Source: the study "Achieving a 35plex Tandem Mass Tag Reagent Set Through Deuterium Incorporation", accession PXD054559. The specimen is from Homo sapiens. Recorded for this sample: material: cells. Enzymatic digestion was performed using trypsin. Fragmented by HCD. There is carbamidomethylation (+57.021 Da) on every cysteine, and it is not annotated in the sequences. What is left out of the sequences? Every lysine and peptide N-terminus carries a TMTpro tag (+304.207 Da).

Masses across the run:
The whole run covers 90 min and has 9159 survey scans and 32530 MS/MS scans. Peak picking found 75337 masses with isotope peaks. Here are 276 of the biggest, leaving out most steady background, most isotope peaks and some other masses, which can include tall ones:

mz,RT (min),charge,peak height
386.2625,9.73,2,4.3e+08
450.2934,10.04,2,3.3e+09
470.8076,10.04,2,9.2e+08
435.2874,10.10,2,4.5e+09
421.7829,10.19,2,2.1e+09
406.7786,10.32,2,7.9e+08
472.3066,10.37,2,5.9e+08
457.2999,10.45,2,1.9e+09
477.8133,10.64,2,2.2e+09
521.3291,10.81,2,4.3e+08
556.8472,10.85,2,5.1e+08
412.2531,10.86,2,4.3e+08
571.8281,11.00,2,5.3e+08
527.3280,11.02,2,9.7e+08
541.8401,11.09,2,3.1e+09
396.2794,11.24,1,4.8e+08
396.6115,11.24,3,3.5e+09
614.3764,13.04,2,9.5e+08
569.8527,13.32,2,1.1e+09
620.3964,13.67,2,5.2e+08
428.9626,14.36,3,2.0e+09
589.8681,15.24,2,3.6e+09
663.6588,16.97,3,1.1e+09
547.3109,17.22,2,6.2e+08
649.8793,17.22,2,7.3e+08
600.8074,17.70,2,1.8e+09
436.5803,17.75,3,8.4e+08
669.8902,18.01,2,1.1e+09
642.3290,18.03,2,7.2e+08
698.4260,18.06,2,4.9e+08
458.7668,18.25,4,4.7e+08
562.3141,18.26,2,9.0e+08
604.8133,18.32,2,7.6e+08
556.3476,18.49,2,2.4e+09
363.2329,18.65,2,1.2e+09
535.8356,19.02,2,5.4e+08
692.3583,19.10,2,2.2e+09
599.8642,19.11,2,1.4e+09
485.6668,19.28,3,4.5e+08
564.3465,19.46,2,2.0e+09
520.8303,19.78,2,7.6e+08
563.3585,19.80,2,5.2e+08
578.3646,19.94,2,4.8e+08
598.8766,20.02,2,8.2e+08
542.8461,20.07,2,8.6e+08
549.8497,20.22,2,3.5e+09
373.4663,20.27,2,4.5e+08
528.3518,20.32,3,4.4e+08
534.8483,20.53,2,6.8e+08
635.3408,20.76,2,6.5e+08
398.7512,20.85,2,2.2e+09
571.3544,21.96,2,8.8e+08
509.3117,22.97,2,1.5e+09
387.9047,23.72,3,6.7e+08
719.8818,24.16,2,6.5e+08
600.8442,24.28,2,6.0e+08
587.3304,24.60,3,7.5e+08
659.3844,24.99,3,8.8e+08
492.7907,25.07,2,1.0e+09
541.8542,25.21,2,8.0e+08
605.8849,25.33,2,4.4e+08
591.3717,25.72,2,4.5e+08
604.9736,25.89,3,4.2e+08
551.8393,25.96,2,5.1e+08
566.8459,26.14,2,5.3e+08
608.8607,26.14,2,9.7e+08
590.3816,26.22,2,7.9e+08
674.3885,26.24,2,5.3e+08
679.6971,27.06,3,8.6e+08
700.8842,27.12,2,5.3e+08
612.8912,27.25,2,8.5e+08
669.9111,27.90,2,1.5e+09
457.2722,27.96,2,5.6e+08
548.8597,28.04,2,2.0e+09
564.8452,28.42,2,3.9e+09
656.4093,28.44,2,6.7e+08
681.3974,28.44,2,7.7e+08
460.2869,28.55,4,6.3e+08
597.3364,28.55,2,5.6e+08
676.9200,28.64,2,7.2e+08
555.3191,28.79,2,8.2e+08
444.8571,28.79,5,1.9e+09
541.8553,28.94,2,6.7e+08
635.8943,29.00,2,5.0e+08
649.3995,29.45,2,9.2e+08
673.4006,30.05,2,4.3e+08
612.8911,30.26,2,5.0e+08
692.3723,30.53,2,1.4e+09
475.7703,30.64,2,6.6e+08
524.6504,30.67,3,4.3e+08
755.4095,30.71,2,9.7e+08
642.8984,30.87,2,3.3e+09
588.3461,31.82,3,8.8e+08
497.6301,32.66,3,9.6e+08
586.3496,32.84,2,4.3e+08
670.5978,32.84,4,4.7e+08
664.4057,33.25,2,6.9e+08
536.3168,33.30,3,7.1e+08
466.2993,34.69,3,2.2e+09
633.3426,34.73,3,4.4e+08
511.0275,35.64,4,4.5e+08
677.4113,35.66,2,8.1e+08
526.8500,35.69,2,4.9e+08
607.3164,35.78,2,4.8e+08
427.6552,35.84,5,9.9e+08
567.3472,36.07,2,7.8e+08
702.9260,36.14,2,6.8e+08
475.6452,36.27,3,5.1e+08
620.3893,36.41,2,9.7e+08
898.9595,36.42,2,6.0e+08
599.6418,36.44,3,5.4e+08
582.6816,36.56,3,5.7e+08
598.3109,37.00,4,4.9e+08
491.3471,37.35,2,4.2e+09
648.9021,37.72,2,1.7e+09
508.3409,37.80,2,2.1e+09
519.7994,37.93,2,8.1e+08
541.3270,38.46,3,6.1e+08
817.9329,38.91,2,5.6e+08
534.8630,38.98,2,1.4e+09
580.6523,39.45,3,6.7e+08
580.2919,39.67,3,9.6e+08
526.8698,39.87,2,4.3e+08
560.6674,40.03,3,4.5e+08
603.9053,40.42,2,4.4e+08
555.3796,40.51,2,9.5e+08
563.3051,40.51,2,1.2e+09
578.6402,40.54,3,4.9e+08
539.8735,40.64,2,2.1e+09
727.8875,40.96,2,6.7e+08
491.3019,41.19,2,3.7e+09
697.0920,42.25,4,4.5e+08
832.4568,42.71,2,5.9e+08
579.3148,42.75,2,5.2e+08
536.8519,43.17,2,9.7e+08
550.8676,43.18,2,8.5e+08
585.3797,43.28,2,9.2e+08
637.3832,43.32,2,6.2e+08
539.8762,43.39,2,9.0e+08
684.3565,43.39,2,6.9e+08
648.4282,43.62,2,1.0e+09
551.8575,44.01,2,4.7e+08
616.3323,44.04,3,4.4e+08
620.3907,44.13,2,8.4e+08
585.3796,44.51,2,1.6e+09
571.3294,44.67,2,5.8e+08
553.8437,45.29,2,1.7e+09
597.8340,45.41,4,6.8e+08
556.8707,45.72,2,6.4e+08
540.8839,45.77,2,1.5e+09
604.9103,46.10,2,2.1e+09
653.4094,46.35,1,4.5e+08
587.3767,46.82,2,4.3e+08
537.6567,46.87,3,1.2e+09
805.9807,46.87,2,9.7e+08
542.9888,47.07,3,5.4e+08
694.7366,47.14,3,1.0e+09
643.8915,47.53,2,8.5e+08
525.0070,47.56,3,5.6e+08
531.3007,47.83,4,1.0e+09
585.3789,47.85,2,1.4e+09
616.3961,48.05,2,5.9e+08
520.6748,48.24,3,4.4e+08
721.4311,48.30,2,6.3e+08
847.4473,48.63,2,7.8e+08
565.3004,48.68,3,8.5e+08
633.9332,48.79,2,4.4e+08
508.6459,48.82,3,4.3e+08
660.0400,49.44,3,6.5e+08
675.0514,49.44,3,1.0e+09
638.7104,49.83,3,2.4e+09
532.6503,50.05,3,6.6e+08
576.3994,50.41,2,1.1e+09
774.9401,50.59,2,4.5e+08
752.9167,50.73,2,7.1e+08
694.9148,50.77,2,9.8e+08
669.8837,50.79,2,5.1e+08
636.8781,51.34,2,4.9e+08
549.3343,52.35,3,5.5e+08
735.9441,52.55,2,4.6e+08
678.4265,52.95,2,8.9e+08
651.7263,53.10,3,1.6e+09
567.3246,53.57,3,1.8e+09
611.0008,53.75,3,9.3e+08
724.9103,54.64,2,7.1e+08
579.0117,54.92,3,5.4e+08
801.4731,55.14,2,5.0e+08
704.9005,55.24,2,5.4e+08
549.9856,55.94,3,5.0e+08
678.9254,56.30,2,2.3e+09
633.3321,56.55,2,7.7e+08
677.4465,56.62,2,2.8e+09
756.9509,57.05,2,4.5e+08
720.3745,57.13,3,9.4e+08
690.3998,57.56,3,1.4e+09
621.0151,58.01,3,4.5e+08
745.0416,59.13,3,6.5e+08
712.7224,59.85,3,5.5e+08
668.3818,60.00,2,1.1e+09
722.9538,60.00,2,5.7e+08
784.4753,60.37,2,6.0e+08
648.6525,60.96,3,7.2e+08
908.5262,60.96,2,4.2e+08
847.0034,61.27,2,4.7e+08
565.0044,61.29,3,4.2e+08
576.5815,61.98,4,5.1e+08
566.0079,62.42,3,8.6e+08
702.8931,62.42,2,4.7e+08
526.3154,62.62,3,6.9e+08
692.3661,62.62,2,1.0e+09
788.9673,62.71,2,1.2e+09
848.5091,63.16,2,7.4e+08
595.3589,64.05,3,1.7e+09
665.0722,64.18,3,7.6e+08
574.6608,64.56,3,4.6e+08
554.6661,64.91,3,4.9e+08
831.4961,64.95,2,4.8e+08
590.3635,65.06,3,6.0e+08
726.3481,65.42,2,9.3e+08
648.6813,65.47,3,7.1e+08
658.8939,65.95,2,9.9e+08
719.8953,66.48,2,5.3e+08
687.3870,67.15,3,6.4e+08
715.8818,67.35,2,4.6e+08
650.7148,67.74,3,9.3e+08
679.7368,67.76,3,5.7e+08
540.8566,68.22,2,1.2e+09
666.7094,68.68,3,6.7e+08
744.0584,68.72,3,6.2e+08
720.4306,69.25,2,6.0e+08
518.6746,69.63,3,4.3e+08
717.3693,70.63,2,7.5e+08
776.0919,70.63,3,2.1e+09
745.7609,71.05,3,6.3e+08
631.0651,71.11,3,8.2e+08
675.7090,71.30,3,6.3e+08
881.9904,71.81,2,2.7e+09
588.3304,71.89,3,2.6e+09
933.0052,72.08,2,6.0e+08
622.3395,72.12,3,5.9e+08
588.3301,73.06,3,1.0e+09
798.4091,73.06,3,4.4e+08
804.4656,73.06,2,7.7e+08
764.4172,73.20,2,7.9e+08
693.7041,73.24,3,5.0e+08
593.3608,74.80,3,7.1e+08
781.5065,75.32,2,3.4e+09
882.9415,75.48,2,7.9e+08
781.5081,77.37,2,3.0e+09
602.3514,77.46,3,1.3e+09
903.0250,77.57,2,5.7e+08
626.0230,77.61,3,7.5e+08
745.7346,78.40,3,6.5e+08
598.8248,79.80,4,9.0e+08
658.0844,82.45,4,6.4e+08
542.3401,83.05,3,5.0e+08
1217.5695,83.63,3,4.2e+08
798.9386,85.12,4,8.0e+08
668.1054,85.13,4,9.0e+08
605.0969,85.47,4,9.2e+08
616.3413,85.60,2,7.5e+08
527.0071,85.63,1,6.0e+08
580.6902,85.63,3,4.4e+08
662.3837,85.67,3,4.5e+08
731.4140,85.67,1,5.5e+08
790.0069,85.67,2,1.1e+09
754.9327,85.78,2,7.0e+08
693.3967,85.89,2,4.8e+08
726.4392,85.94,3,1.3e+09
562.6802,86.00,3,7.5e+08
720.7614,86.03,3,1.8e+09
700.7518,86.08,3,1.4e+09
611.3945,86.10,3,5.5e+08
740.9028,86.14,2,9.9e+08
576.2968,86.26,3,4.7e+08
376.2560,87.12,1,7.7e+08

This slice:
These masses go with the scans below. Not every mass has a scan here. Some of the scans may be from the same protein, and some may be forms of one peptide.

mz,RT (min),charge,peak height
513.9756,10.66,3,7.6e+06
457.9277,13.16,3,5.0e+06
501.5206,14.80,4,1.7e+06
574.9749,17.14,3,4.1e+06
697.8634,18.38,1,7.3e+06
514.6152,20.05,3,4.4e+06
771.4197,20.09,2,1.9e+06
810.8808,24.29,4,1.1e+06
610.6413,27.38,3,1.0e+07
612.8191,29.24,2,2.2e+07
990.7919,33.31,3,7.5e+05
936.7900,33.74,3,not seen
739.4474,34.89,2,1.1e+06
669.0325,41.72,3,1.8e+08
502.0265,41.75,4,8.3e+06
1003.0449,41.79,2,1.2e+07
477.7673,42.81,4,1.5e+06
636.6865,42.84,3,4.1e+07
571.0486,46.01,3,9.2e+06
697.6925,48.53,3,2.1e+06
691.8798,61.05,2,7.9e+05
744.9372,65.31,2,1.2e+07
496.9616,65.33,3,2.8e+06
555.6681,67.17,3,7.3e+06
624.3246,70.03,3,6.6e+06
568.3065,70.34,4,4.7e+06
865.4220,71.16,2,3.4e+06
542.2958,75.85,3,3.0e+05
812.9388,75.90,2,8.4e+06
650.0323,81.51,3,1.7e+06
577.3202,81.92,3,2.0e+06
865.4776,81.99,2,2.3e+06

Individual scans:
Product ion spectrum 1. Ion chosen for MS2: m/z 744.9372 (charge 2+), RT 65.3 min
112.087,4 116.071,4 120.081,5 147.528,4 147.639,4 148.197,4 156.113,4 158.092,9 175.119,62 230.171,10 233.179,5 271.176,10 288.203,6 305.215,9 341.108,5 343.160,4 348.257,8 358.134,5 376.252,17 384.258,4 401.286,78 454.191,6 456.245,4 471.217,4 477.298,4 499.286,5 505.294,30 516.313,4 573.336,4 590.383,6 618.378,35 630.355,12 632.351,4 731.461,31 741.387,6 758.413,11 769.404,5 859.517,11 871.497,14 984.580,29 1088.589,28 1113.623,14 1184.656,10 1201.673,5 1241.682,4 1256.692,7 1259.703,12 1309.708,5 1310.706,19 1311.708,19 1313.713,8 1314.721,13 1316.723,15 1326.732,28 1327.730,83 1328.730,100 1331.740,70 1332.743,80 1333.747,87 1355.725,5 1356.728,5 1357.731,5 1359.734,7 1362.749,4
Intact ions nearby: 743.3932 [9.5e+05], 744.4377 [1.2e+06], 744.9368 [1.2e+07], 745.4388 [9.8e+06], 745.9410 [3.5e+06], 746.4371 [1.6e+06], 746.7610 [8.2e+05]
Fragment ions: y1 (175.119) | y2 (288.203) | y3 (401.286) | y4 (516.313) | y5 (573.336) | y6 (630.355) | y7 (758.413) | y8 (871.497) | y9 (984.580) | y10 (1113.623) | b1 (376.252) | b2 (505.294) | b3 (618.378) | b4 (731.461) | b5 (859.517) | b8 (1088.589) | b9 (1201.673) | y1-NH3 (158.092) | y2-NH3 (271.176) | y3-NH3 (384.258) | y4-NH3 (499.286) | y7-NH3 (741.387) | b9-NH3 (1184.656) | a1 (348.257) | a2 (477.298) | a3 (590.383) | int GGDL (343.160) | int QGGD (358.134) | imm. R-NH3 (112.087) | intact tag (305.215)
Peptide call: AELLQGGDLLR
Confidence: 99%
Not ruled out: none found
From: Vesicle transport protein SEC20 (BNIP1, Q12981)

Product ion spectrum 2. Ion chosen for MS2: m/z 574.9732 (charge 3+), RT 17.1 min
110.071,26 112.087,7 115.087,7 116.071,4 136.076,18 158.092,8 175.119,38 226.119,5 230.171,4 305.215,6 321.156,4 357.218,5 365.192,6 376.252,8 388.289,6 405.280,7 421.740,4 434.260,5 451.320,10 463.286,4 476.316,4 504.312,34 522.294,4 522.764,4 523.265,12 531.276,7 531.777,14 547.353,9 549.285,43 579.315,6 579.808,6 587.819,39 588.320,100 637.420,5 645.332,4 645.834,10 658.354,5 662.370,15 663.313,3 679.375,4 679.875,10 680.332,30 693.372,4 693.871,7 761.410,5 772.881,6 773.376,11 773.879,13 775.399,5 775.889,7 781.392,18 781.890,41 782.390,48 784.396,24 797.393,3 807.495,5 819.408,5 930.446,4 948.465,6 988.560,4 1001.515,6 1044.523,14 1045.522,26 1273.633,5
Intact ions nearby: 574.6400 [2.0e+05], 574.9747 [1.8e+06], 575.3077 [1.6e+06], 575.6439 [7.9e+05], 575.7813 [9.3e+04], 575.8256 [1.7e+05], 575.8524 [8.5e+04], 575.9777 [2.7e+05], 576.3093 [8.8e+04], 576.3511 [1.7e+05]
Fragment ions: y1 (175.119) | y6 (680.332) | y9 2+ (531.276) | y10 2+ (587.819) | y11 2+ (645.332) | b1 (434.260) | b2 (549.285) | b3 (662.370) | b6 2+ (522.294) | b10 2+ (693.372) | y1-NH3 (158.092) | y2-NH3 (321.156) | y6-NH3 (663.313) | y7-NH3 (819.408) | y9-NH3 (1044.523) | y9-NH3 2+ (522.764) | imm. R-NH3 (112.087) | imm. Y (136.076) | intact tag (305.215)
Peptide call: EDLPQRPSSAYR
Confidence: 99%
Not ruled out: none found
From: Protein TANC2 (TANC2, Q9HCD6)

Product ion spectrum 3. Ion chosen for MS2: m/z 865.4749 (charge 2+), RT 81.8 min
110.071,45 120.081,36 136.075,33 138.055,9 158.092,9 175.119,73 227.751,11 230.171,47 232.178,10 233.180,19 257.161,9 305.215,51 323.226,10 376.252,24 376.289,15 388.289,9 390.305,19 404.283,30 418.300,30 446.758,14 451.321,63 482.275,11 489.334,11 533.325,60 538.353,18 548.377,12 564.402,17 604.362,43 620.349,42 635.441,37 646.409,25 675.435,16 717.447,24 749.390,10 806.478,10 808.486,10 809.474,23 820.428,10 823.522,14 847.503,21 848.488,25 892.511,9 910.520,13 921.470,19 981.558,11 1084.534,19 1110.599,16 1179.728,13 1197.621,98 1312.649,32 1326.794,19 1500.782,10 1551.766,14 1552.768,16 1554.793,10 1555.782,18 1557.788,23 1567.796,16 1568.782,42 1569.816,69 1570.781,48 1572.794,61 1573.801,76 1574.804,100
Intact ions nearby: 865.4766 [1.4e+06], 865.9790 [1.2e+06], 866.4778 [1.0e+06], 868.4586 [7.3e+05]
Fragment ions: y1 (175.119) | y5 (620.349) | y6 (749.390) | y7 (820.428) | y8 (921.470) | y9 (1084.534) | y10 (1197.621) | y11 (1312.649) | b1 (418.300) | b2 (533.325) | b3 (646.409) | b4 (809.474) | b5 (910.520) | b6 (981.558) | b7 (1110.599) | y1-NH3 (158.092) | y2-NH3 (257.161) | b5-H2O (892.511) | a1 (390.305) | imm. F (120.081) | imm. Y (136.075) | intact tag (305.215)
Peptide call: LDLYTAEQAFVR
Confidence: 99%
Not ruled out: none found
From: WD repeat-containing protein 35 (WDR35, Q9P2L0)

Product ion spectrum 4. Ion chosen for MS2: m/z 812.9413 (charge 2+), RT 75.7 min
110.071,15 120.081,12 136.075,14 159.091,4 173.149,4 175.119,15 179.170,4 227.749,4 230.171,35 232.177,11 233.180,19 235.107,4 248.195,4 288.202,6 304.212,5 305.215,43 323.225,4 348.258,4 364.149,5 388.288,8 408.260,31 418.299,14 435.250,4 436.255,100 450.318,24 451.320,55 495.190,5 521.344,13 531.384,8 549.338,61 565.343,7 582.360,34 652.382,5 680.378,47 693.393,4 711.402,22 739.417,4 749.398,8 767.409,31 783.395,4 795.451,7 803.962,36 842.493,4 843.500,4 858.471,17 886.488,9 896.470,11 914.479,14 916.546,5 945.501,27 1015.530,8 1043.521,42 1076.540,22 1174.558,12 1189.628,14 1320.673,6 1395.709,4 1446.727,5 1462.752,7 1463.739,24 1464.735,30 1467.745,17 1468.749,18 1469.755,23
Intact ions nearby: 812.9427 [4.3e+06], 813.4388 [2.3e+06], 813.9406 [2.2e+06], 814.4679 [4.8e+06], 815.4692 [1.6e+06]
Fragment ions: y1 (451.320) | y2 (582.360) | y3 (711.402) | y4 (858.471) | y5 (945.501) | y6 (1076.540) | y7 (1189.628) | b1 (436.255) | b2 (549.338) | b3 (680.378) | b4 (767.409) | b5 (914.479) | b6 (1043.521) | b7 (1174.558) | y3-H2O (693.393) | b4-H2O (749.398) | b5-H2O (896.470) | a1 (408.260) | a2 (521.344) | a3 (652.382) | a4 (739.417) | a5 (886.488) | a6 (1015.530) | int SF (235.107) | int SFE (364.149) | int MSFE (495.190) | imm. F (120.081) | intact tag (305.215)
Peptide call: MIMSFEMK
Confidence: 99%
Not ruled out: none found
From: U2 snRNP-associated SURP motif-containing protein (U2SURP, O15042)

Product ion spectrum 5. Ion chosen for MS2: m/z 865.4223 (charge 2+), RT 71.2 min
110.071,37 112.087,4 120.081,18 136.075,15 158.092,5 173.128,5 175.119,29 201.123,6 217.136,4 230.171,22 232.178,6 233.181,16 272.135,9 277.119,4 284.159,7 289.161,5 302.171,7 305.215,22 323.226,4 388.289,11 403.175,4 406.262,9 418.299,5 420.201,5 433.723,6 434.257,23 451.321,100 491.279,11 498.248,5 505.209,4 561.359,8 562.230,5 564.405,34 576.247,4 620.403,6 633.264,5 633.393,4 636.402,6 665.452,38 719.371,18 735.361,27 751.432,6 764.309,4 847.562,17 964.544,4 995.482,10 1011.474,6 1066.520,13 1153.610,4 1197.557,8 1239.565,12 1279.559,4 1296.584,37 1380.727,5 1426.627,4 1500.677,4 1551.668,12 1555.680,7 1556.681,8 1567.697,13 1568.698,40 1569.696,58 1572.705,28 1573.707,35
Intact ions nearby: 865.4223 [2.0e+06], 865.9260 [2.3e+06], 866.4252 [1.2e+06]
Fragment ions: y1 (175.119) | y2 (289.161) | y3 (420.201) | y6 (735.361) | y8 (1011.474) | y10 (1239.565) | y11 (1296.584) | b1 (434.257) | b2 (491.279) | b4 (719.371) | b6 (995.482) | b7 (1066.520) | b8 (1197.557) | y1-NH3 (158.092) | y2-NH3 (272.135) | y3-NH3 (403.175) | y11-NH3 (1279.559) | a1 (406.262) | int PMFE (505.209) | int PMFEA (576.247) | imm. R-NH3 (112.087) | imm. F (120.081) | intact tag (305.215)
Peptide call: EGPMFEAMIMNR
Confidence: 99%
Not ruled out: none found
From: U2 snRNP-associated SURP motif-containing protein (U2SURP, O15042)

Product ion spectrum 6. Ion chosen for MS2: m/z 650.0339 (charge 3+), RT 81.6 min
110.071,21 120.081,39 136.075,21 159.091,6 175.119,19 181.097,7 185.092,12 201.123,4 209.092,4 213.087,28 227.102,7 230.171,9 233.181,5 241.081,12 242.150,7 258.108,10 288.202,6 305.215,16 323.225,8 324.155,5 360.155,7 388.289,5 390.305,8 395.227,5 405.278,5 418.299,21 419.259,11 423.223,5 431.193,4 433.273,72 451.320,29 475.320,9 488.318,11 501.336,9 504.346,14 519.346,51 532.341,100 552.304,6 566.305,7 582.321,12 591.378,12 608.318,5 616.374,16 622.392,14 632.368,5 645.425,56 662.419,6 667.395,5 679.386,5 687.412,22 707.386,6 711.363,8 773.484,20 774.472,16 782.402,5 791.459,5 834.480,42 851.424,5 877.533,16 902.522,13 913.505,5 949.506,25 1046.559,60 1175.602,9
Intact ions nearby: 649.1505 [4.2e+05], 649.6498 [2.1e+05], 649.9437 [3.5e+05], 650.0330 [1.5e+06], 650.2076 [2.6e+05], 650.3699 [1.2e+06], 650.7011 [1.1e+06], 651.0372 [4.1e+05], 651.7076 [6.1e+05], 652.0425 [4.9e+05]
Fragment ions: y1 (175.119) | y2 (288.202) | y4 (488.318) | y5 (616.374) | y6 (687.412) | y7 (834.480) | y8 (949.506) | y9 (1046.559) | y10 (1175.602) | b1 (433.273) | b2 (532.341) | b3 (645.425) | b4 (773.484) | b5 (902.522) | a1 (405.278) | a2 (504.346) | int PD-CO (185.092) | int SL (201.123) | int EP-H2O (209.092) | int PD (213.087) | int EP (227.102) | int LQ (242.150) | int QE (258.108) | int PDF (360.155) | int PDFA (431.193) | imm. F (120.081) | intact tag (305.215)
Peptide call: QVLQEPDFAQSLLR
Confidence: 99%
Not ruled out: none found
From: Frizzled-3 (FZD3, Q9NPG1)

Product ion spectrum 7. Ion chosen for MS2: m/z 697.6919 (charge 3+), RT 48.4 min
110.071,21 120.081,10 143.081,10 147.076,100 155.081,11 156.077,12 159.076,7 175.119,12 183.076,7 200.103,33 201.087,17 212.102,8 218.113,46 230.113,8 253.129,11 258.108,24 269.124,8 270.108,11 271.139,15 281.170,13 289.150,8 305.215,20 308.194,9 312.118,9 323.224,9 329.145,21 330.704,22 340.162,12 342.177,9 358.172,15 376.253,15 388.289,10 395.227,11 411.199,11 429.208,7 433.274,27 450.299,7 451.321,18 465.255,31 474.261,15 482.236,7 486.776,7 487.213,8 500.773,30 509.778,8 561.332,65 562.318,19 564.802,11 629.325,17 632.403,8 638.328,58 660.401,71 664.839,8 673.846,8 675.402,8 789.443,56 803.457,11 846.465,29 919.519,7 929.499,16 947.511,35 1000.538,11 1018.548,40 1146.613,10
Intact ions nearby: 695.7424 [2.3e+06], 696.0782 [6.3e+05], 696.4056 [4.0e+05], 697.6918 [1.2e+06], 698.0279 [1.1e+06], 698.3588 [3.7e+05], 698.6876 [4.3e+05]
Fragment ions: y1 (147.076) | y2 (218.113) | y3 (289.150) | b1 (433.274) | b2 (561.332) | b3 (660.401) | b4 (789.443) | b5 (846.465) | b6 (947.511) | b7 (1018.548) | b8 (1146.613) | y2-H2O (200.103) | y2-NH3 (201.087) | y3-H2O (271.139) | y4-H2O (342.177) | b6-H2O (929.499) | b7-H2O (1000.538) | a3 (632.403) | a6 (919.519) | int AA (143.081) | int GT (159.076) | int GTA-H2O (212.102) | int GTA (230.113) | int QE (258.108) | int AQE (329.145) | int GTAQ (358.172) | intact tag (305.215)
Peptide call: QQVEGTAQEAVSAAGAAAQ
Confidence: 99%
Not ruled out: none found
From: Adipogenesis regulatory factor (ADIRF, Q15847)

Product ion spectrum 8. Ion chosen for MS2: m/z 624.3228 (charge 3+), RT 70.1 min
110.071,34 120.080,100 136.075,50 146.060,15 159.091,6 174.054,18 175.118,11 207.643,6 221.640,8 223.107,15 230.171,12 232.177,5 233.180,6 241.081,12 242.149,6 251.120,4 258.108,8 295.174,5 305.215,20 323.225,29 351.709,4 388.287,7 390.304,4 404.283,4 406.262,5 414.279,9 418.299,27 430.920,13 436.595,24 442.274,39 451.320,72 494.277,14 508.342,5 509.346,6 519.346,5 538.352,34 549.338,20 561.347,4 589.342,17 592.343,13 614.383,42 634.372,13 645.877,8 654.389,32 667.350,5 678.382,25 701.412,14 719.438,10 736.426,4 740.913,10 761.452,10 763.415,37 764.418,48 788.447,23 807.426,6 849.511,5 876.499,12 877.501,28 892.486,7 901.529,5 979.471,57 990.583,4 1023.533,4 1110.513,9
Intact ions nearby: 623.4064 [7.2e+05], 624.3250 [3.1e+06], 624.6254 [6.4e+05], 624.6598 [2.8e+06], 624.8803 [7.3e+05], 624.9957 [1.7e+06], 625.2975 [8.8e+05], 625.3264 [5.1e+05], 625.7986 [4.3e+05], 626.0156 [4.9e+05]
Fragment ions: y1 (451.320) | y2 (614.383) | y3 (761.452) | y4 (892.486) | b1 (418.299) | b2 (549.338) | b3 (678.382) | b4 (807.426) | b6 (979.471) | b7 (1110.513) | a1 (390.304) | imm. F (120.080) | imm. Y (136.075) | intact tag (305.215)
Peptide call: LMEEGDMFYK
Confidence: 99%
Not ruled out: none found
From: Protein TANC2 (TANC2, Q9HCD6)

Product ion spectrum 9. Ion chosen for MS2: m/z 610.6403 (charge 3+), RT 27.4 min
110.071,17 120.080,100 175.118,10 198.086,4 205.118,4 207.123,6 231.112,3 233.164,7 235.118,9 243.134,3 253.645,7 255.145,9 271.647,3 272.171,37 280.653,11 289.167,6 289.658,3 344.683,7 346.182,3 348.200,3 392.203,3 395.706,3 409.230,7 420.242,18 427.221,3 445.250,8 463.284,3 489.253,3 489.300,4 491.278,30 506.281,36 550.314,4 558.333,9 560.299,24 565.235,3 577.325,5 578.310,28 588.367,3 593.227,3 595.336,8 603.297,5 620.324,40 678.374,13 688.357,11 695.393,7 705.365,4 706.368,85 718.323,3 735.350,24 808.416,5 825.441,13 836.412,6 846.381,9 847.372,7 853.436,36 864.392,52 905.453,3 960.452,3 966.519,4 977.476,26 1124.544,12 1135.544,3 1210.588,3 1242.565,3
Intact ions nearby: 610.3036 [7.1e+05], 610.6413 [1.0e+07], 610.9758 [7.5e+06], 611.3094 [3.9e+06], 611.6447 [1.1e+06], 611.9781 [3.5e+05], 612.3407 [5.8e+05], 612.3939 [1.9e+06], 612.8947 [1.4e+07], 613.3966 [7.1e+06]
Fragment ions: y1 (175.118) | y2 (272.171) | y3 (409.230) | y3 2+ (205.118) | y4 (506.281) | y4 2+ (253.645) | y5 (620.324) | y6 (735.350) | y7 (864.392) | y8 (977.476) | y9 (1124.544) | b1 (420.242) | b2 (491.278) | b3 (578.310) | b4 (706.368) | b5 (853.436) | b6 (966.519) | b8 (1210.588) | y2-NH3 (255.145) | y3-NH3 (392.203) | y5-NH3 (603.297) | y6-NH3 (718.323) | y7-H2O (846.381) | y7-NH3 (847.372) | y8-NH3 (960.452) | b3-H2O (560.299) | b4-H2O (688.357) | b5-NH3 (836.412) | a2 (463.284) | a3 (550.314) | a4 (678.374) | a5 (825.441) | int PH-CO (207.123) | int PH (235.118) | int IE (243.134) | imm. H (110.071) | imm. F (120.080)
Peptide call: DASQFIEDNPHPR
Confidence: 99%
Not ruled out: none found
From: WD repeat-containing protein 35 (WDR35, Q9P2L0)

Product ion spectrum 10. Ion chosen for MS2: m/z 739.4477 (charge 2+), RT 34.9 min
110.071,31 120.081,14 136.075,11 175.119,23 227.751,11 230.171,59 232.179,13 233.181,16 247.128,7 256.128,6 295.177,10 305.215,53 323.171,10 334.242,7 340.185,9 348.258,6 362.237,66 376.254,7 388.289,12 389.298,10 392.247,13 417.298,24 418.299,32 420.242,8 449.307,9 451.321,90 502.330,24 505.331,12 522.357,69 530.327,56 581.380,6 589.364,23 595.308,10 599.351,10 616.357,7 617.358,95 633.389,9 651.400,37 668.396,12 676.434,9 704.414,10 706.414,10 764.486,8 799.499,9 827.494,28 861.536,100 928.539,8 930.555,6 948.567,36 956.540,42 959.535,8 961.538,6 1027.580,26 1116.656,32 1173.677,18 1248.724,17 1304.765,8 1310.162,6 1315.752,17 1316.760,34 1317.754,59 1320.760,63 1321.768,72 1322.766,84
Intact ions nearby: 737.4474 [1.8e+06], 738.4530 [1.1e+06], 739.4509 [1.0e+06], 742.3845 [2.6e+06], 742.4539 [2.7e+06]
Fragment ions: y1 (451.321) | y2 (522.357) | y3 (651.400) | y4 (764.486) | y5 (861.536) | y6 (948.567) | y8 (1116.656) | b1 (362.237) | b3 (530.327) | b4 (617.358) | b6 (827.494) | b7 (956.540) | b8 (1027.580) | y2-NH3 (505.331) | y3-H2O (633.389) | y6-H2O (930.555) | b4-H2O (599.351) | a1 (334.242) | a3 (502.330) | a4 (589.364) | a6 (799.499) | a7 (928.539) | int PAS (256.128) | int PLE (340.185) | int PASPLE (595.308) | intact tag (305.215)
Peptide call: GPASPLEAK
Confidence: 99%
Not ruled out: none found
From: Intraflagellar transport protein 88 homolog (IFT88, Q13099)

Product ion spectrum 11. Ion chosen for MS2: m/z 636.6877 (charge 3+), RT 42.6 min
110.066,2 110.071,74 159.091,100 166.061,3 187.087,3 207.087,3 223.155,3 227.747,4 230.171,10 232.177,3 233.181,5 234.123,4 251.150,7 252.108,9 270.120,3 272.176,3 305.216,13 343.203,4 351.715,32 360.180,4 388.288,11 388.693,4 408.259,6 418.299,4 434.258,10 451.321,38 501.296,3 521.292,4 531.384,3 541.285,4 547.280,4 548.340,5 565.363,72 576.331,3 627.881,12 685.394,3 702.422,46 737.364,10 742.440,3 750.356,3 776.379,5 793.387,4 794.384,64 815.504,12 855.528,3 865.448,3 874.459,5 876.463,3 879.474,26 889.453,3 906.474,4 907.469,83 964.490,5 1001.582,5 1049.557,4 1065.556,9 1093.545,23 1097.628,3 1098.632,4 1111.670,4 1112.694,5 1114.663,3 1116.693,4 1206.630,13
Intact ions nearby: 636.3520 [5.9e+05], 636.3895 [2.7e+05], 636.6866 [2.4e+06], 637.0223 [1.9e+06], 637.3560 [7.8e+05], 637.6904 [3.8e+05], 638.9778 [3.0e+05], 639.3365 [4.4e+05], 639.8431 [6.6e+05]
Fragment ions: y1 (451.321) | y2 (565.363) | y3 (702.422) | y3 2+ (351.715) | y4 (815.504) | y4 2+ (408.259) | y5 (1001.582) | y5 2+ (501.296) | y6 (1114.663) | b1 (434.258) | b2 (521.292) | b4 (737.364) | b5 (794.384) | b6 (907.469) | b7 (1093.545) | b8 (1206.630) | y2-NH3 (548.340) | y3-NH3 (685.394) | y3-NH3 2+ (343.203) | b5-H2O (776.379) | b6-H2O (889.453) | a6 (879.474) | a7 (1065.556) | int LH-CO (223.155) | int LH (251.150) | int HN (252.108) | imm. H (110.071) | imm. W (159.091) | intact tag (305.216)
Peptide call: ESDTGLWLHNK
Confidence: 99%
Not ruled out: none found
From: Negative elongation factor A (NELFA, Q9H3P2)

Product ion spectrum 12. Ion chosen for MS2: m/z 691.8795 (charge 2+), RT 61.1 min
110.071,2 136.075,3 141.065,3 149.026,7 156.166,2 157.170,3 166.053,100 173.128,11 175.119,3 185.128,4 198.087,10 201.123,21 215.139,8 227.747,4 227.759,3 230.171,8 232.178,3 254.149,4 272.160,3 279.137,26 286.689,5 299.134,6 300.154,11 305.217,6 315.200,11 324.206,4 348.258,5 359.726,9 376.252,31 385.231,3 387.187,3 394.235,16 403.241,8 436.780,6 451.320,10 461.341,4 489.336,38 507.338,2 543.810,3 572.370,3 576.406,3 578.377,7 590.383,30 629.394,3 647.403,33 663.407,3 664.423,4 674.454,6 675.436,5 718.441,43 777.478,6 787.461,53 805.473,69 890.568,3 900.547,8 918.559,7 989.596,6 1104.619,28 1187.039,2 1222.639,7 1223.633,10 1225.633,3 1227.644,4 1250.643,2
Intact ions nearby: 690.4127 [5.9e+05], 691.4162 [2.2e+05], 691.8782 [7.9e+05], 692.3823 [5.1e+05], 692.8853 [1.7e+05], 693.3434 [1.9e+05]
Fragment ions: y1 (166.053) | y2 (279.137) | b1 (376.252) | b2 (489.336) | b3 (590.383) | b4 (647.403) | b5 (718.441) | b6 (805.473) | b7 (918.559) | b8 (989.596) | b9 (1104.619) | y2-CH4SO (215.139) | b3-H2O (572.370) | b4-H2O (629.394) | b6-H2O (787.461) | b7-H2O (900.547) | a1 (348.258) | a2 (461.341) | a6 (777.478) | int SL-CO (173.128) | int LA (185.128) | int SL (201.123) | int ITG-H2O (254.149) | int ITG (272.160) | int LAD (300.154) | int SLAD (387.187) | intact tag (305.217)
Peptide call: AITGASLADIM[Oxidation]
Confidence: 99%
Not ruled out: none found
From: Large ribosomal subunit protein eL24 (RPL24, P83731)

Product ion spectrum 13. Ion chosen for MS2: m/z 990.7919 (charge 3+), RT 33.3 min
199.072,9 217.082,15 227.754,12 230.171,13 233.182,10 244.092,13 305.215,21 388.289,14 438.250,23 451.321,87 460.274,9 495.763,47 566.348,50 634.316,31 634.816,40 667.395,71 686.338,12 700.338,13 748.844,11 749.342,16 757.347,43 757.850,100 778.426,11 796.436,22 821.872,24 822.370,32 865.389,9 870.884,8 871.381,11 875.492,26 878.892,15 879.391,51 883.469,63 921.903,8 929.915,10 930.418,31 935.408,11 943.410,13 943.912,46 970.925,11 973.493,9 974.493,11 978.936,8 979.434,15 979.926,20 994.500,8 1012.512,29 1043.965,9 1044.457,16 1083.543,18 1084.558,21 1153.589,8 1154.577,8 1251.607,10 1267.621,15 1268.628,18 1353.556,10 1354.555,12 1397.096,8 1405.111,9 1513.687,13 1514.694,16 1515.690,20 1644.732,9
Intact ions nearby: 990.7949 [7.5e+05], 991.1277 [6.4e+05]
Fragment ions: y1 (451.321) | y2 (566.348) | y3 (667.395) | y4 (796.436) | y5 (883.469) | y6 (1012.512) | y7 (1083.543) | b5 (875.492) | b5 2+ (438.250) | b6 2+ (495.763) | b7 (1153.589) | b8 (1267.621) | b8 2+ (634.316) | b10 (1513.687) | b10 2+ (757.347) | b11 2+ (821.872) | b12 2+ (878.892) | b13 2+ (943.410) | b14 2+ (978.936) | y4-H2O (778.426) | y6-H2O (994.500) | b6-NH3 (973.493) | b10-NH3 2+ (748.844) | int ES-H2O (199.072) | int ES (217.082) | int EN (244.092) | intact tag (305.215) | b8 2+ isotope (634.816) | b10-NH3 2+ isotope (749.342) | b10 2+ isotope (757.850) | b11 2+ isotope (822.370) | b12 2+ isotope (879.391) | b13 2+ isotope (943.912) | b6-NH3 isotope (974.493) | b14 2+ isotope (979.434) | b8 isotope (1268.628) | b10 isotope (1514.694) | b10 2nd isotope (1515.690)
Peptide call: LRGEDDYNMDENEAESETDK at M+2
Confidence: 98%
Not ruled out: none found
From: Golgi membrane protein 1 (GOLM1, Q8NBJ4)

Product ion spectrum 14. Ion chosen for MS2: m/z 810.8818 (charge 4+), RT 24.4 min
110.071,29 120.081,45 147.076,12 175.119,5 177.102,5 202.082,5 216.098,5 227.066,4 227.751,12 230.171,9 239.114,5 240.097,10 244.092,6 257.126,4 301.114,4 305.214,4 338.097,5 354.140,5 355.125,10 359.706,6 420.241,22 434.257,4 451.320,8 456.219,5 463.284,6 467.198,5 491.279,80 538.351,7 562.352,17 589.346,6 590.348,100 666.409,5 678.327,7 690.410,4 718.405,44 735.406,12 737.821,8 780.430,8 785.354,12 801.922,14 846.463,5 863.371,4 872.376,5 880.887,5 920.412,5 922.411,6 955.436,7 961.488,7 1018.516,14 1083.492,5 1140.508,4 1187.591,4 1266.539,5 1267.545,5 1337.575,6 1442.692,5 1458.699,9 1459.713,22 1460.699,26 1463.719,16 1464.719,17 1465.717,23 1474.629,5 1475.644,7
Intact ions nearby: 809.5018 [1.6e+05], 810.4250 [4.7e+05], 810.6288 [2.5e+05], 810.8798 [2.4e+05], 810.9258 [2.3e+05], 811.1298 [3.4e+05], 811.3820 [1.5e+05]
Fragment ions: y1 (147.076) | y4 (456.219) | y8 (785.354) | y9 (922.411) | y12 (1266.539) | y13 (1337.575) | y14 (1474.629) | y14 2+ (737.821) | y17 2+ (880.887) | b1 (420.241) | b2 (491.279) | b3 (590.348) | b4 (718.405) | b5 (846.463) | b6 (961.488) | b7 (1018.516) | y17-NH3 2+ (872.376) | a2 (463.284) | a3 (562.352) | a4 (690.410) | int NS (202.082) | int NT (216.098) | int HT (239.114) | int QD (244.092) | int QQ (257.126) | int QDG (301.114) | imm. H (110.071) | imm. F (120.081) | intact tag (305.214) | y12 isotope (1267.545) | y14 isotope (1475.644)
Peptide call: DAVQQDGFNSLNTAHATENHGTGNHTAQ at M+1
Confidence: 85%
Not ruled out: none found
From: Serine/threonine-protein phosphatase 2B catalytic subunit beta isoform (PPP3CB, P16298)

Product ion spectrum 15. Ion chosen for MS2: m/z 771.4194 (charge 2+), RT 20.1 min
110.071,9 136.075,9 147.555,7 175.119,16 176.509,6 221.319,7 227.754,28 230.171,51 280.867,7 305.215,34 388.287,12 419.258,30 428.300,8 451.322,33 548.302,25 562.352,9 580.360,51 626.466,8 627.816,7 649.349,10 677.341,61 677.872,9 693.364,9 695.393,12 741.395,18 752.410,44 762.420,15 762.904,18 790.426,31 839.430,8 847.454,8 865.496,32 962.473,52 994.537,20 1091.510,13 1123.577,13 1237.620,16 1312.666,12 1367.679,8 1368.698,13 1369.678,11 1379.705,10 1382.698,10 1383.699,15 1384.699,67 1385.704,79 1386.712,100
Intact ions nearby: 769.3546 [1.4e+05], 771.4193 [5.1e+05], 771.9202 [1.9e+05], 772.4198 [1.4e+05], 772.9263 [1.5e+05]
Fragment ions: y1 (451.322) | y2 (580.360) | y3 (695.393) | y4 (752.410) | y5 (865.496) | y6 (994.537) | y7 (1123.577) | b1 (419.258) | b2 (548.302) | b3 (677.341) | b4 (790.426) | b5 (847.454) | b6 (962.473) | b7 (1091.510) | y2-H2O (562.352) | a3 (649.349) | precursor-H2O 2+ (762.420) | precursor-NH3 2+ (762.904) | intact tag (305.215)
Peptide call: NEELGDEK
Confidence: 99%
Not ruled out: none found
From: Leucine-rich repeat and calponin homology domain-containing protein 2 (LRCH2, Q5VUJ6)

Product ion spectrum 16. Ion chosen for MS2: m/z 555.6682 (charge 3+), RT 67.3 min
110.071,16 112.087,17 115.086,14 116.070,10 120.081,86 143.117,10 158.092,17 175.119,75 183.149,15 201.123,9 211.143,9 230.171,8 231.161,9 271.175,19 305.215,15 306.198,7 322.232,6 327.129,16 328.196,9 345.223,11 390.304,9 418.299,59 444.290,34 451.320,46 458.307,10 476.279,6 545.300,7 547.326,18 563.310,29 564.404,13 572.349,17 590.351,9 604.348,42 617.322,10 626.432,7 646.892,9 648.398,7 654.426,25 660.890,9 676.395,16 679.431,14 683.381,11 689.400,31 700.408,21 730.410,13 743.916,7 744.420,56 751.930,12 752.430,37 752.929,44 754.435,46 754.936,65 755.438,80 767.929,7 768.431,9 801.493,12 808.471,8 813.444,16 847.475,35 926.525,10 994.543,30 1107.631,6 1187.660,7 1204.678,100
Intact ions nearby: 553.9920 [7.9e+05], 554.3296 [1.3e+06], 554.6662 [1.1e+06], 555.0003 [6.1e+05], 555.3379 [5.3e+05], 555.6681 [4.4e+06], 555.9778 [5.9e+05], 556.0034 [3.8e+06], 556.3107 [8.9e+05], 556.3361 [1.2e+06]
Fragment ions: y1 (175.119) | y3 (345.223) | y4 (458.307) | y5 (572.349) | y6 (700.408) | y7 (847.475) | y8 (994.543) | y9 (1107.631) | y10 (1204.678) | b1 2+ (231.161) | b6 2+ (547.326) | b7 2+ (604.348) | b8 2+ (660.890) | b9 2+ (689.400) | y1-NH3 (158.092) | y2-NH3 (271.175) | y3-NH3 (328.196) | y6-NH3 (683.381) | y10-NH3 (1187.660) | b3-NH3 (654.426) | b4-NH3 (801.493) | int PL-CO (183.149) | int PL (211.143) | imm. R-NH3 (112.087) | imm. F (120.081) | intact tag (305.215)
Peptide call: RPLFFQNLGIR
Confidence: 99%
Not ruled out: none found
From: Proto-oncogene c-Rel (REL, Q04864)

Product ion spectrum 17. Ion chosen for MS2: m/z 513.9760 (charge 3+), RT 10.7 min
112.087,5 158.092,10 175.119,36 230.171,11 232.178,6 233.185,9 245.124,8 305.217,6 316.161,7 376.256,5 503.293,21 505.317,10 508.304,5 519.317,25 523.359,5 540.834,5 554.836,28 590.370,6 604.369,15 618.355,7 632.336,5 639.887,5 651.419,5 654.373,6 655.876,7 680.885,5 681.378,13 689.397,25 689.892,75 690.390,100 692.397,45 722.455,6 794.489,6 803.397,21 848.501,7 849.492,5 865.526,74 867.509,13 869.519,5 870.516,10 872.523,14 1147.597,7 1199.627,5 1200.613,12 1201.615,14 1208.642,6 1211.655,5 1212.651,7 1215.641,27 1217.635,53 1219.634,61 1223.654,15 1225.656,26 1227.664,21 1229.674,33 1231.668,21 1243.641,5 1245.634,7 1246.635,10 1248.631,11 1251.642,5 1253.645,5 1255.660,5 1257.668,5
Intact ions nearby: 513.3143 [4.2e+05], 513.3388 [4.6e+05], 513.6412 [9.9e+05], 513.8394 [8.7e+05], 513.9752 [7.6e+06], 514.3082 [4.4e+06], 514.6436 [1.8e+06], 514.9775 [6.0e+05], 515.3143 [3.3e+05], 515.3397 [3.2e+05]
Fragment ions: y1 (175.119) | y5 (503.293) | y6 (632.336) | y8 (803.397) | b4 2+ (519.317) | b5 2+ (554.836) | b6 2+ (604.369) | b7 2+ (639.887) | y1-NH3 (158.092) | y2-NH3 (245.124) | y3-NH3 (316.161) | precursor-NH3 3+ (508.304) | imm. R-NH3 (112.087) | intact tag (305.217)
Peptide call: KGNEAVASR
Confidence: 99%
Not ruled out: none found
From: Golgi membrane protein 1 (GOLM1, Q8NBJ4)

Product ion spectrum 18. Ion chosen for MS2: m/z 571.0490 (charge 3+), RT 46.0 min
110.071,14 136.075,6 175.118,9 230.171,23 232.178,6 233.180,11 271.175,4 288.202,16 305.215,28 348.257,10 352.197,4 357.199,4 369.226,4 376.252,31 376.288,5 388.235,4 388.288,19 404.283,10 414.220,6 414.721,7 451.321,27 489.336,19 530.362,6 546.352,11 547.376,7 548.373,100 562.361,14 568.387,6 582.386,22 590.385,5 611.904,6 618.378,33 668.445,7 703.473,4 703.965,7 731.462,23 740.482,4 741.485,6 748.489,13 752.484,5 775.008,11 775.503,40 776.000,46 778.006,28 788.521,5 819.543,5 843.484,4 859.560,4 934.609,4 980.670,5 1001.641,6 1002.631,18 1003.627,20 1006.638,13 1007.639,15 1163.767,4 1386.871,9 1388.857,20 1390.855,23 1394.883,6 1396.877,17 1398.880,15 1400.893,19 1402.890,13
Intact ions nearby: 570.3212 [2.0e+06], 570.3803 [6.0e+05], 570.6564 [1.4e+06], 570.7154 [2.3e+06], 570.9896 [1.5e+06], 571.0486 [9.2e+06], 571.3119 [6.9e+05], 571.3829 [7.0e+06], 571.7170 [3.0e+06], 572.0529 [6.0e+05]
Fragment ions: y1 (451.321) | y2 (548.373) | y3 (980.670) | y5 2+ (611.904) | y6 2+ (668.445) | b1 (376.252) | b2 (489.336) | b3 (618.378) | b4 (731.462) | b5 (1163.767) | b5 2+ (582.386) | y2-H2O (530.362) | a1 (348.257) | a3 (590.385) | int LELK (788.521) | intact tag (305.215)
Peptide call: ALELKPK
Confidence: 99%
Not ruled out: none found
From: Protein TANC2 (TANC2, Q9HCD6) (or a close relative)

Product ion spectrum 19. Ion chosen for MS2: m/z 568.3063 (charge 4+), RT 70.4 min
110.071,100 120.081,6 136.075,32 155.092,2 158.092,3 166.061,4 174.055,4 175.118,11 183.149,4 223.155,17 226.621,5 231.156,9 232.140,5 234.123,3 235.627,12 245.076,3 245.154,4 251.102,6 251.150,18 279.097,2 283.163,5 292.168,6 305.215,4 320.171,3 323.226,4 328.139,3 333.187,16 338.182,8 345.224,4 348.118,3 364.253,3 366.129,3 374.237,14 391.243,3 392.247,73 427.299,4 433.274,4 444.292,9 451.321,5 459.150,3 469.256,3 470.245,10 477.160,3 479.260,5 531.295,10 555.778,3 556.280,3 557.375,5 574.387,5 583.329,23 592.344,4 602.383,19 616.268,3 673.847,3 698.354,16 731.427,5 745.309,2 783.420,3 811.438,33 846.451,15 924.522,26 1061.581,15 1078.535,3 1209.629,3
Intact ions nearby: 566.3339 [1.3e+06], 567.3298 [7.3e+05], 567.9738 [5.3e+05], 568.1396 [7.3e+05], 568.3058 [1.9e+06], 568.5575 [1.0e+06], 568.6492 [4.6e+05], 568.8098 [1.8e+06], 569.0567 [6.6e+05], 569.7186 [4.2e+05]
Fragment ions: y1 (175.118) | y2 (232.140) | y3 (333.187) | y4 (470.245) | y4 2+ (235.627) | y5 (583.329) | y5 2+ (292.168) | y6 (698.354) | y7 (811.438) | y8 (924.522) | y9 (1061.581) | y9 2+ (531.295) | b1 (392.247) | b3 (602.383) | b4 (731.427) | b5 (846.451) | b8 (1209.629) | b9 2+ (673.847) | y1-NH3 (158.092) | y4-H2O 2+ (226.621) | y5-H2O 2+ (283.163) | b7-H2O (1078.535) | a1 (364.253) | a3 (574.387) | int LH-CO (223.155) | int ED (245.076) | int YS (251.102) | int LH (251.150) | int DY (279.097) | int SLH-H2O (320.171) | int SLH (338.182) | int DYS-H2O (348.118) | int DYS (366.129) | int HIID (479.260) | imm. H (110.071) | imm. Y (136.075) | intact tag (305.215)
Peptide call: SPLEDYSLHIIDLHTGR
Confidence: 99%
Not ruled out: none found
From: Isoform 2 of DET1 homolog (DET1, Q7L5Y6-2) (or a close relative)

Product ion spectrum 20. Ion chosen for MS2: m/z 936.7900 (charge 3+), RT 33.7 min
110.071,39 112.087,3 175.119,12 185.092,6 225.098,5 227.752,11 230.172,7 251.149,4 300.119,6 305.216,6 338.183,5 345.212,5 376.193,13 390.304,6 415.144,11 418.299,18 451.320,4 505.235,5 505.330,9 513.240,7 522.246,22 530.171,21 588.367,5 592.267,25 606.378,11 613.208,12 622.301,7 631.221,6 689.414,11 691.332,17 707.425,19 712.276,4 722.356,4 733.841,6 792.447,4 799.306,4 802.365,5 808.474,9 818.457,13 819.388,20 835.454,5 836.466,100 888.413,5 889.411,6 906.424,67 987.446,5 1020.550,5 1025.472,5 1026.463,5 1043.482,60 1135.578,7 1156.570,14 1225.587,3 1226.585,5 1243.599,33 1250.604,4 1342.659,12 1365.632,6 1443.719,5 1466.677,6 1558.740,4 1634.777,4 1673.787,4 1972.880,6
Fragment ions: y1 (175.119) | y3 (376.193) | y4 (505.235) | y5 (592.267) | y6 (691.332) | y7 (819.388) | y8 (906.424) | y9 (1043.482) | y9 2+ (522.246) | y10 (1156.570) | y11 (1243.599) | y11 2+ (622.301) | y12 (1342.659) | y13 (1443.719) | y13 2+ (722.356) | y14 (1558.740) | y18 (1972.880) | b1 (418.299) | b2 (505.330) | b3 (606.378) | b4 (707.425) | b5 (836.466) | b7 (1020.550) | b8 (1135.578) | b9 (1250.604) | b10 (1365.632) | b11 (1466.677) | y7-NH3 (802.365) | y8-H2O (888.413) | y9-H2O (1025.472) | y9-NH3 (1026.463) | y9-H2O 2+ (513.240) | y11-H2O (1225.587) | b3-H2O (588.367) | b4-H2O (689.414) | b5-H2O (818.457) | b13-H2O (1634.777) | a1 (390.304) | a5 (808.474) | int PS (185.092) | int HS (225.098) | int LH (251.149) | int PSD (300.119) | int SLH (338.183) | int PSDD (415.144) | int PSDDD (530.171) | int PSDDDT (631.221) | imm. H (110.071) | imm. R-NH3 (112.087) | intact tag (305.216) | y11-H2O isotope (1226.585)
Peptide call: LSTTEPSDDDTVSLHSQVSESNR
Confidence: 99%
Not ruled out: none found
From: Leucine-rich repeat and calponin homology domain-containing protein 2 (LRCH2, Q5VUJ6)

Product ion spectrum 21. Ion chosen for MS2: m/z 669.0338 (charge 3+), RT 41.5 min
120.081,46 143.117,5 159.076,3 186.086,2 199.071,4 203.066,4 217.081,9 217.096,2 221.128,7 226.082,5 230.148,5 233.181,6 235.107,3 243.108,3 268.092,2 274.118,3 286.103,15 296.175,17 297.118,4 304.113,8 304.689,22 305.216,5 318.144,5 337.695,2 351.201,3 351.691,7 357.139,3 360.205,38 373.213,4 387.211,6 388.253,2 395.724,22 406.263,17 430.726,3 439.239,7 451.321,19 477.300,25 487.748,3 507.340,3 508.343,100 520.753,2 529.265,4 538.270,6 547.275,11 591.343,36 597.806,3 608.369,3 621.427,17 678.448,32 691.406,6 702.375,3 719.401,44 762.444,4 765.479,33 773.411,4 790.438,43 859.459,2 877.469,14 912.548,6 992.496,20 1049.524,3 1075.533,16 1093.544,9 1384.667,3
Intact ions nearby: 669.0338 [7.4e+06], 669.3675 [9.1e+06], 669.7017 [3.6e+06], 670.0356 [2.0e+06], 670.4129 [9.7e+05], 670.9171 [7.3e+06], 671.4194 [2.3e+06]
Fragment ions: y1 (451.321) | y2 (508.343) | y3 (621.427) | y4 (678.448) | y5 (765.479) | y6 (912.548) | b1 (406.263) | b2 (477.300) | b3 (591.343) | b4 (719.401) | b5 (790.438) | b6 (877.469) | b7 (992.496) | b8 (1093.544) | b11 (1384.667) | b4-NH3 (702.375) | b5-NH3 (773.411) | b6-H2O (859.459) | b8-H2O (1075.533) | a4 (691.406) | a5 (762.444) | int AS (159.076) | int AN (186.086) | int DT-H2O (199.071) | int SD (203.066) | int DT (217.081) | int FS-H2O (217.096) | int FS (235.107) | int NQ (243.108) | int SDT-H2O (286.103) | int SDT (304.113) | imm. F (120.081) | intact tag (305.216)
Peptide call: TANQASDTFSGIGK
Confidence: 99%
Not ruled out: none found
From: Adipogenesis regulatory factor (ADIRF, Q15847)

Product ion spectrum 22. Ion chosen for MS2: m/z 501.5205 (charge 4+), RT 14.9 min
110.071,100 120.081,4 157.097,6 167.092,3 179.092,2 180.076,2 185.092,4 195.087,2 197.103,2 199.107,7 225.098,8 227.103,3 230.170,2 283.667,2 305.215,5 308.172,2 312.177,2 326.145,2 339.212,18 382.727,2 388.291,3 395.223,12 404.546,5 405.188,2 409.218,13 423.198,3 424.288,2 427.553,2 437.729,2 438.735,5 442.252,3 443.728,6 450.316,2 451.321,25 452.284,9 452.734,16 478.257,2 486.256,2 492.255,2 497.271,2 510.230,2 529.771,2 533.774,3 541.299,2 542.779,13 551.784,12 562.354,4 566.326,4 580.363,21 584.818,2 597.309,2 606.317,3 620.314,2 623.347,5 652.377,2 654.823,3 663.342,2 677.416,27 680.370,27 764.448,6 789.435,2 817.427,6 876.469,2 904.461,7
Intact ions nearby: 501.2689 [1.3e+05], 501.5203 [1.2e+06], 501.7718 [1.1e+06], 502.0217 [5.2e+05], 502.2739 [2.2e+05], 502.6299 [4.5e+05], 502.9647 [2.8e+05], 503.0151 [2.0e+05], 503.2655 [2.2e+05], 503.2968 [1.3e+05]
Fragment ions: y1 (451.321) | y2 (580.363) | y3 (677.416) | y3 2+ (339.212) | y4 (764.448) | y4 2+ (382.727) | b1 (452.284) | b2 (566.326) | b3 (623.347) | b4 (680.370) | b5 (817.427) | b5 2+ (409.218) | b6 (904.461) | b6 2+ (452.734) | b8 2+ (551.784) | b9 2+ (620.314) | y2-H2O (562.354) | y5-H2O 2+ (442.252) | y7-H2O 2+ (541.299) | y8-H2O 2+ (584.818) | b3-NH3 (606.317) | b4-NH3 (663.342) | b6-H2O 2+ (443.728) | b7-H2O 2+ (492.255) | b8-H2O 2+ (542.779) | b10-H2O 2+ (654.823) | a1 (424.288) | a4 (652.377) | a5 (789.435) | a6 (876.469) | int SP-CO (157.097) | int GH-CO (167.092) | int SP (185.092) | int GH (195.087) | int HS-CO (197.103) | int PT (199.107) | int HS (225.098) | int PE (227.103) | int THS (326.145) | int HSPT (423.198) | imm. H (110.071) | imm. F (120.081) | intact tag (305.215)
Peptide call: FNGGHSPTHSPEK
Confidence: 99%
Not ruled out: none found
From: CD2-associated protein (CD2AP, Q9Y5K6)

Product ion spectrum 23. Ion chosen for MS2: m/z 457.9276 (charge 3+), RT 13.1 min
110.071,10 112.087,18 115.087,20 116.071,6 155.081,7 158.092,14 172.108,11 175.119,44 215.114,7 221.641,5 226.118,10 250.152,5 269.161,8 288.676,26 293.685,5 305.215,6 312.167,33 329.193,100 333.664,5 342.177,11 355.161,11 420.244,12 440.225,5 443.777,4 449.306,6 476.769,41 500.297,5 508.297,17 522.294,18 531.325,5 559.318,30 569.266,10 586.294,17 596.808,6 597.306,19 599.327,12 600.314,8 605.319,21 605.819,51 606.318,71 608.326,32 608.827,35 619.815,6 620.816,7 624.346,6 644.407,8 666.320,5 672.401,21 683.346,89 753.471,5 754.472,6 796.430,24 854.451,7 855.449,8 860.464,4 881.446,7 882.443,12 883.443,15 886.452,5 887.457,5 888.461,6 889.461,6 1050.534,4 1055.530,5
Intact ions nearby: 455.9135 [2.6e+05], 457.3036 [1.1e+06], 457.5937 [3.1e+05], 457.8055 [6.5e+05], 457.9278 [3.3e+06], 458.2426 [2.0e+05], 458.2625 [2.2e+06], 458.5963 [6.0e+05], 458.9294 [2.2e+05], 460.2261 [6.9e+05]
Fragment ions: y1 (175.119) | y3 (329.193) | y5 (586.294) | y6 (683.346) | y6 2+ (342.177) | y7 (796.430) | y8 2+ (476.769) | b1 (420.244) | b2 2+ (288.676) | b6 2+ (522.294) | b8 2+ (599.327) | y1-NH3 (158.092) | y2-NH3 (215.114) | y3-NH3 (312.167) | y4-H2O (440.225) | y5-NH3 (569.266) | y6-NH3 (666.320) | y6-NH3 2+ (333.664) | b2-NH3 (559.318) | b3-NH3 (672.401) | int PG (155.081) | int PQ (226.118) | int PQE (355.161) | imm. R-NH3 (112.087) | intact tag (305.215)
Peptide call: DRLPQEPGR
Confidence: 99%
Not ruled out: none found
From: Golgi membrane protein 1 (GOLM1, Q8NBJ4)

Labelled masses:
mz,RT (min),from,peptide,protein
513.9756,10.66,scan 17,KGNEAVASR,GOLM1
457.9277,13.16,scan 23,DRLPQEPGR,GOLM1
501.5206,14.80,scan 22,FNGGHSPTHSPEK,CD2AP
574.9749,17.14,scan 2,EDLPQRPSSAYR,TANC2
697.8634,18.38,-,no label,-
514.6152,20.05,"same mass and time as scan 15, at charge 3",NEELGDEK,LRCH2
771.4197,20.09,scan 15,NEELGDEK,LRCH2
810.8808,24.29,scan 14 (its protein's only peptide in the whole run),DAVQQDGFNSLNTAHATENHGTGNHTAQ at M+1,PPP3CB (rests on one peptide)
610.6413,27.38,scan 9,DASQFIEDNPHPR,WDR35
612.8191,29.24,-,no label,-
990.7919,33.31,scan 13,LRGEDDYNMDENEAESETDK at M+2,GOLM1
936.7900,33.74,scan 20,LSTTEPSDDDTVSLHSQVSESNR,LRCH2
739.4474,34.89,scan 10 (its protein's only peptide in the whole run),GPASPLEAK,IFT88 (rests on one peptide)
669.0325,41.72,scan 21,TANQASDTFSGIGK,ADIRF
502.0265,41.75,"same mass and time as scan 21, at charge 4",TANQASDTFSGIGK,ADIRF
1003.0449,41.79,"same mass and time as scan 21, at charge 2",TANQASDTFSGIGK,ADIRF
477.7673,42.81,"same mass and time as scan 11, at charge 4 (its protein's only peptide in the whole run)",ESDTGLWLHNK,NELFA (rests on one peptide)
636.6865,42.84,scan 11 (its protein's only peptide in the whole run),ESDTGLWLHNK,NELFA (rests on one peptide)
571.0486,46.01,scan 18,ALELKPK,TANC2 (or a close relative)
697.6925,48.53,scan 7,QQVEGTAQEAVSAAGAAAQ,ADIRF
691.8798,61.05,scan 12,AITGASLADIM[Oxidation],RPL24
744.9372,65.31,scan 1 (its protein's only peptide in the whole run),AELLQGGDLLR,BNIP1 (rests on one peptide)
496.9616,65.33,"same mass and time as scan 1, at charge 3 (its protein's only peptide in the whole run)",AELLQGGDLLR,BNIP1 (rests on one peptide)
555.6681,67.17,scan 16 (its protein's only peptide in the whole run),RPLFFQNLGIR,REL (rests on one peptide)
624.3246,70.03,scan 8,LMEEGDMFYK,TANC2
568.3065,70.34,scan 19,SPLEDYSLHIIDLHTGR,DET1 (or a close relative)
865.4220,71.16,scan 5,EGPMFEAMIMNR,U2SURP
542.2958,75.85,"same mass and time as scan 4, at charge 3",MIMSFEMK,U2SURP
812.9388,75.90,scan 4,MIMSFEMK,U2SURP
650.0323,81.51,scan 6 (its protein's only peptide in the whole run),QVLQEPDFAQSLLR,FZD3 (rests on one peptide)
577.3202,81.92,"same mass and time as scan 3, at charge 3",LDLYTAEQAFVR,WDR35
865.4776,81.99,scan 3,LDLYTAEQAFVR,WDR35

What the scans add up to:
- Scans 2, 8 and 18: 3 peptides of Protein TANC2 (TANC2, Q9HCD6). These scans cover residues 1247-1256, 1317-1323 and 1695-1706 of its 1990 residues. 1 of the peptides could also come from a close relative.
- Scans 3 and 9: 2 peptides of WD repeat-containing protein 35 (WDR35, Q9P2L0). These scans cover residues 685-697 and 710-721 of its 1181 residues.
- Scans 4 and 5: 2 peptides of U2 snRNP-associated SURP motif-containing protein (U2SURP, O15042). These scans cover residues 342-349 and 441-452 of its 1029 residues.
- Scans 7 and 21: 2 peptides of Adipogenesis regulatory factor (ADIRF, Q15847). These scans cover residues 11-29 and 57-70 of its 76 residues.
- Scans 13, 17 and 23: 3 peptides of Golgi membrane protein 1 (GOLM1, Q8NBJ4). These scans cover residues 180-188, 268-276 and 345-364 of its 401 residues.
- Scans 15 and 20: 2 peptides of Leucine-rich repeat and calponin homology domain-containing protein 2 (LRCH2, Q5VUJ6). These scans cover residues 358-380 and 444-451 of its 765 residues.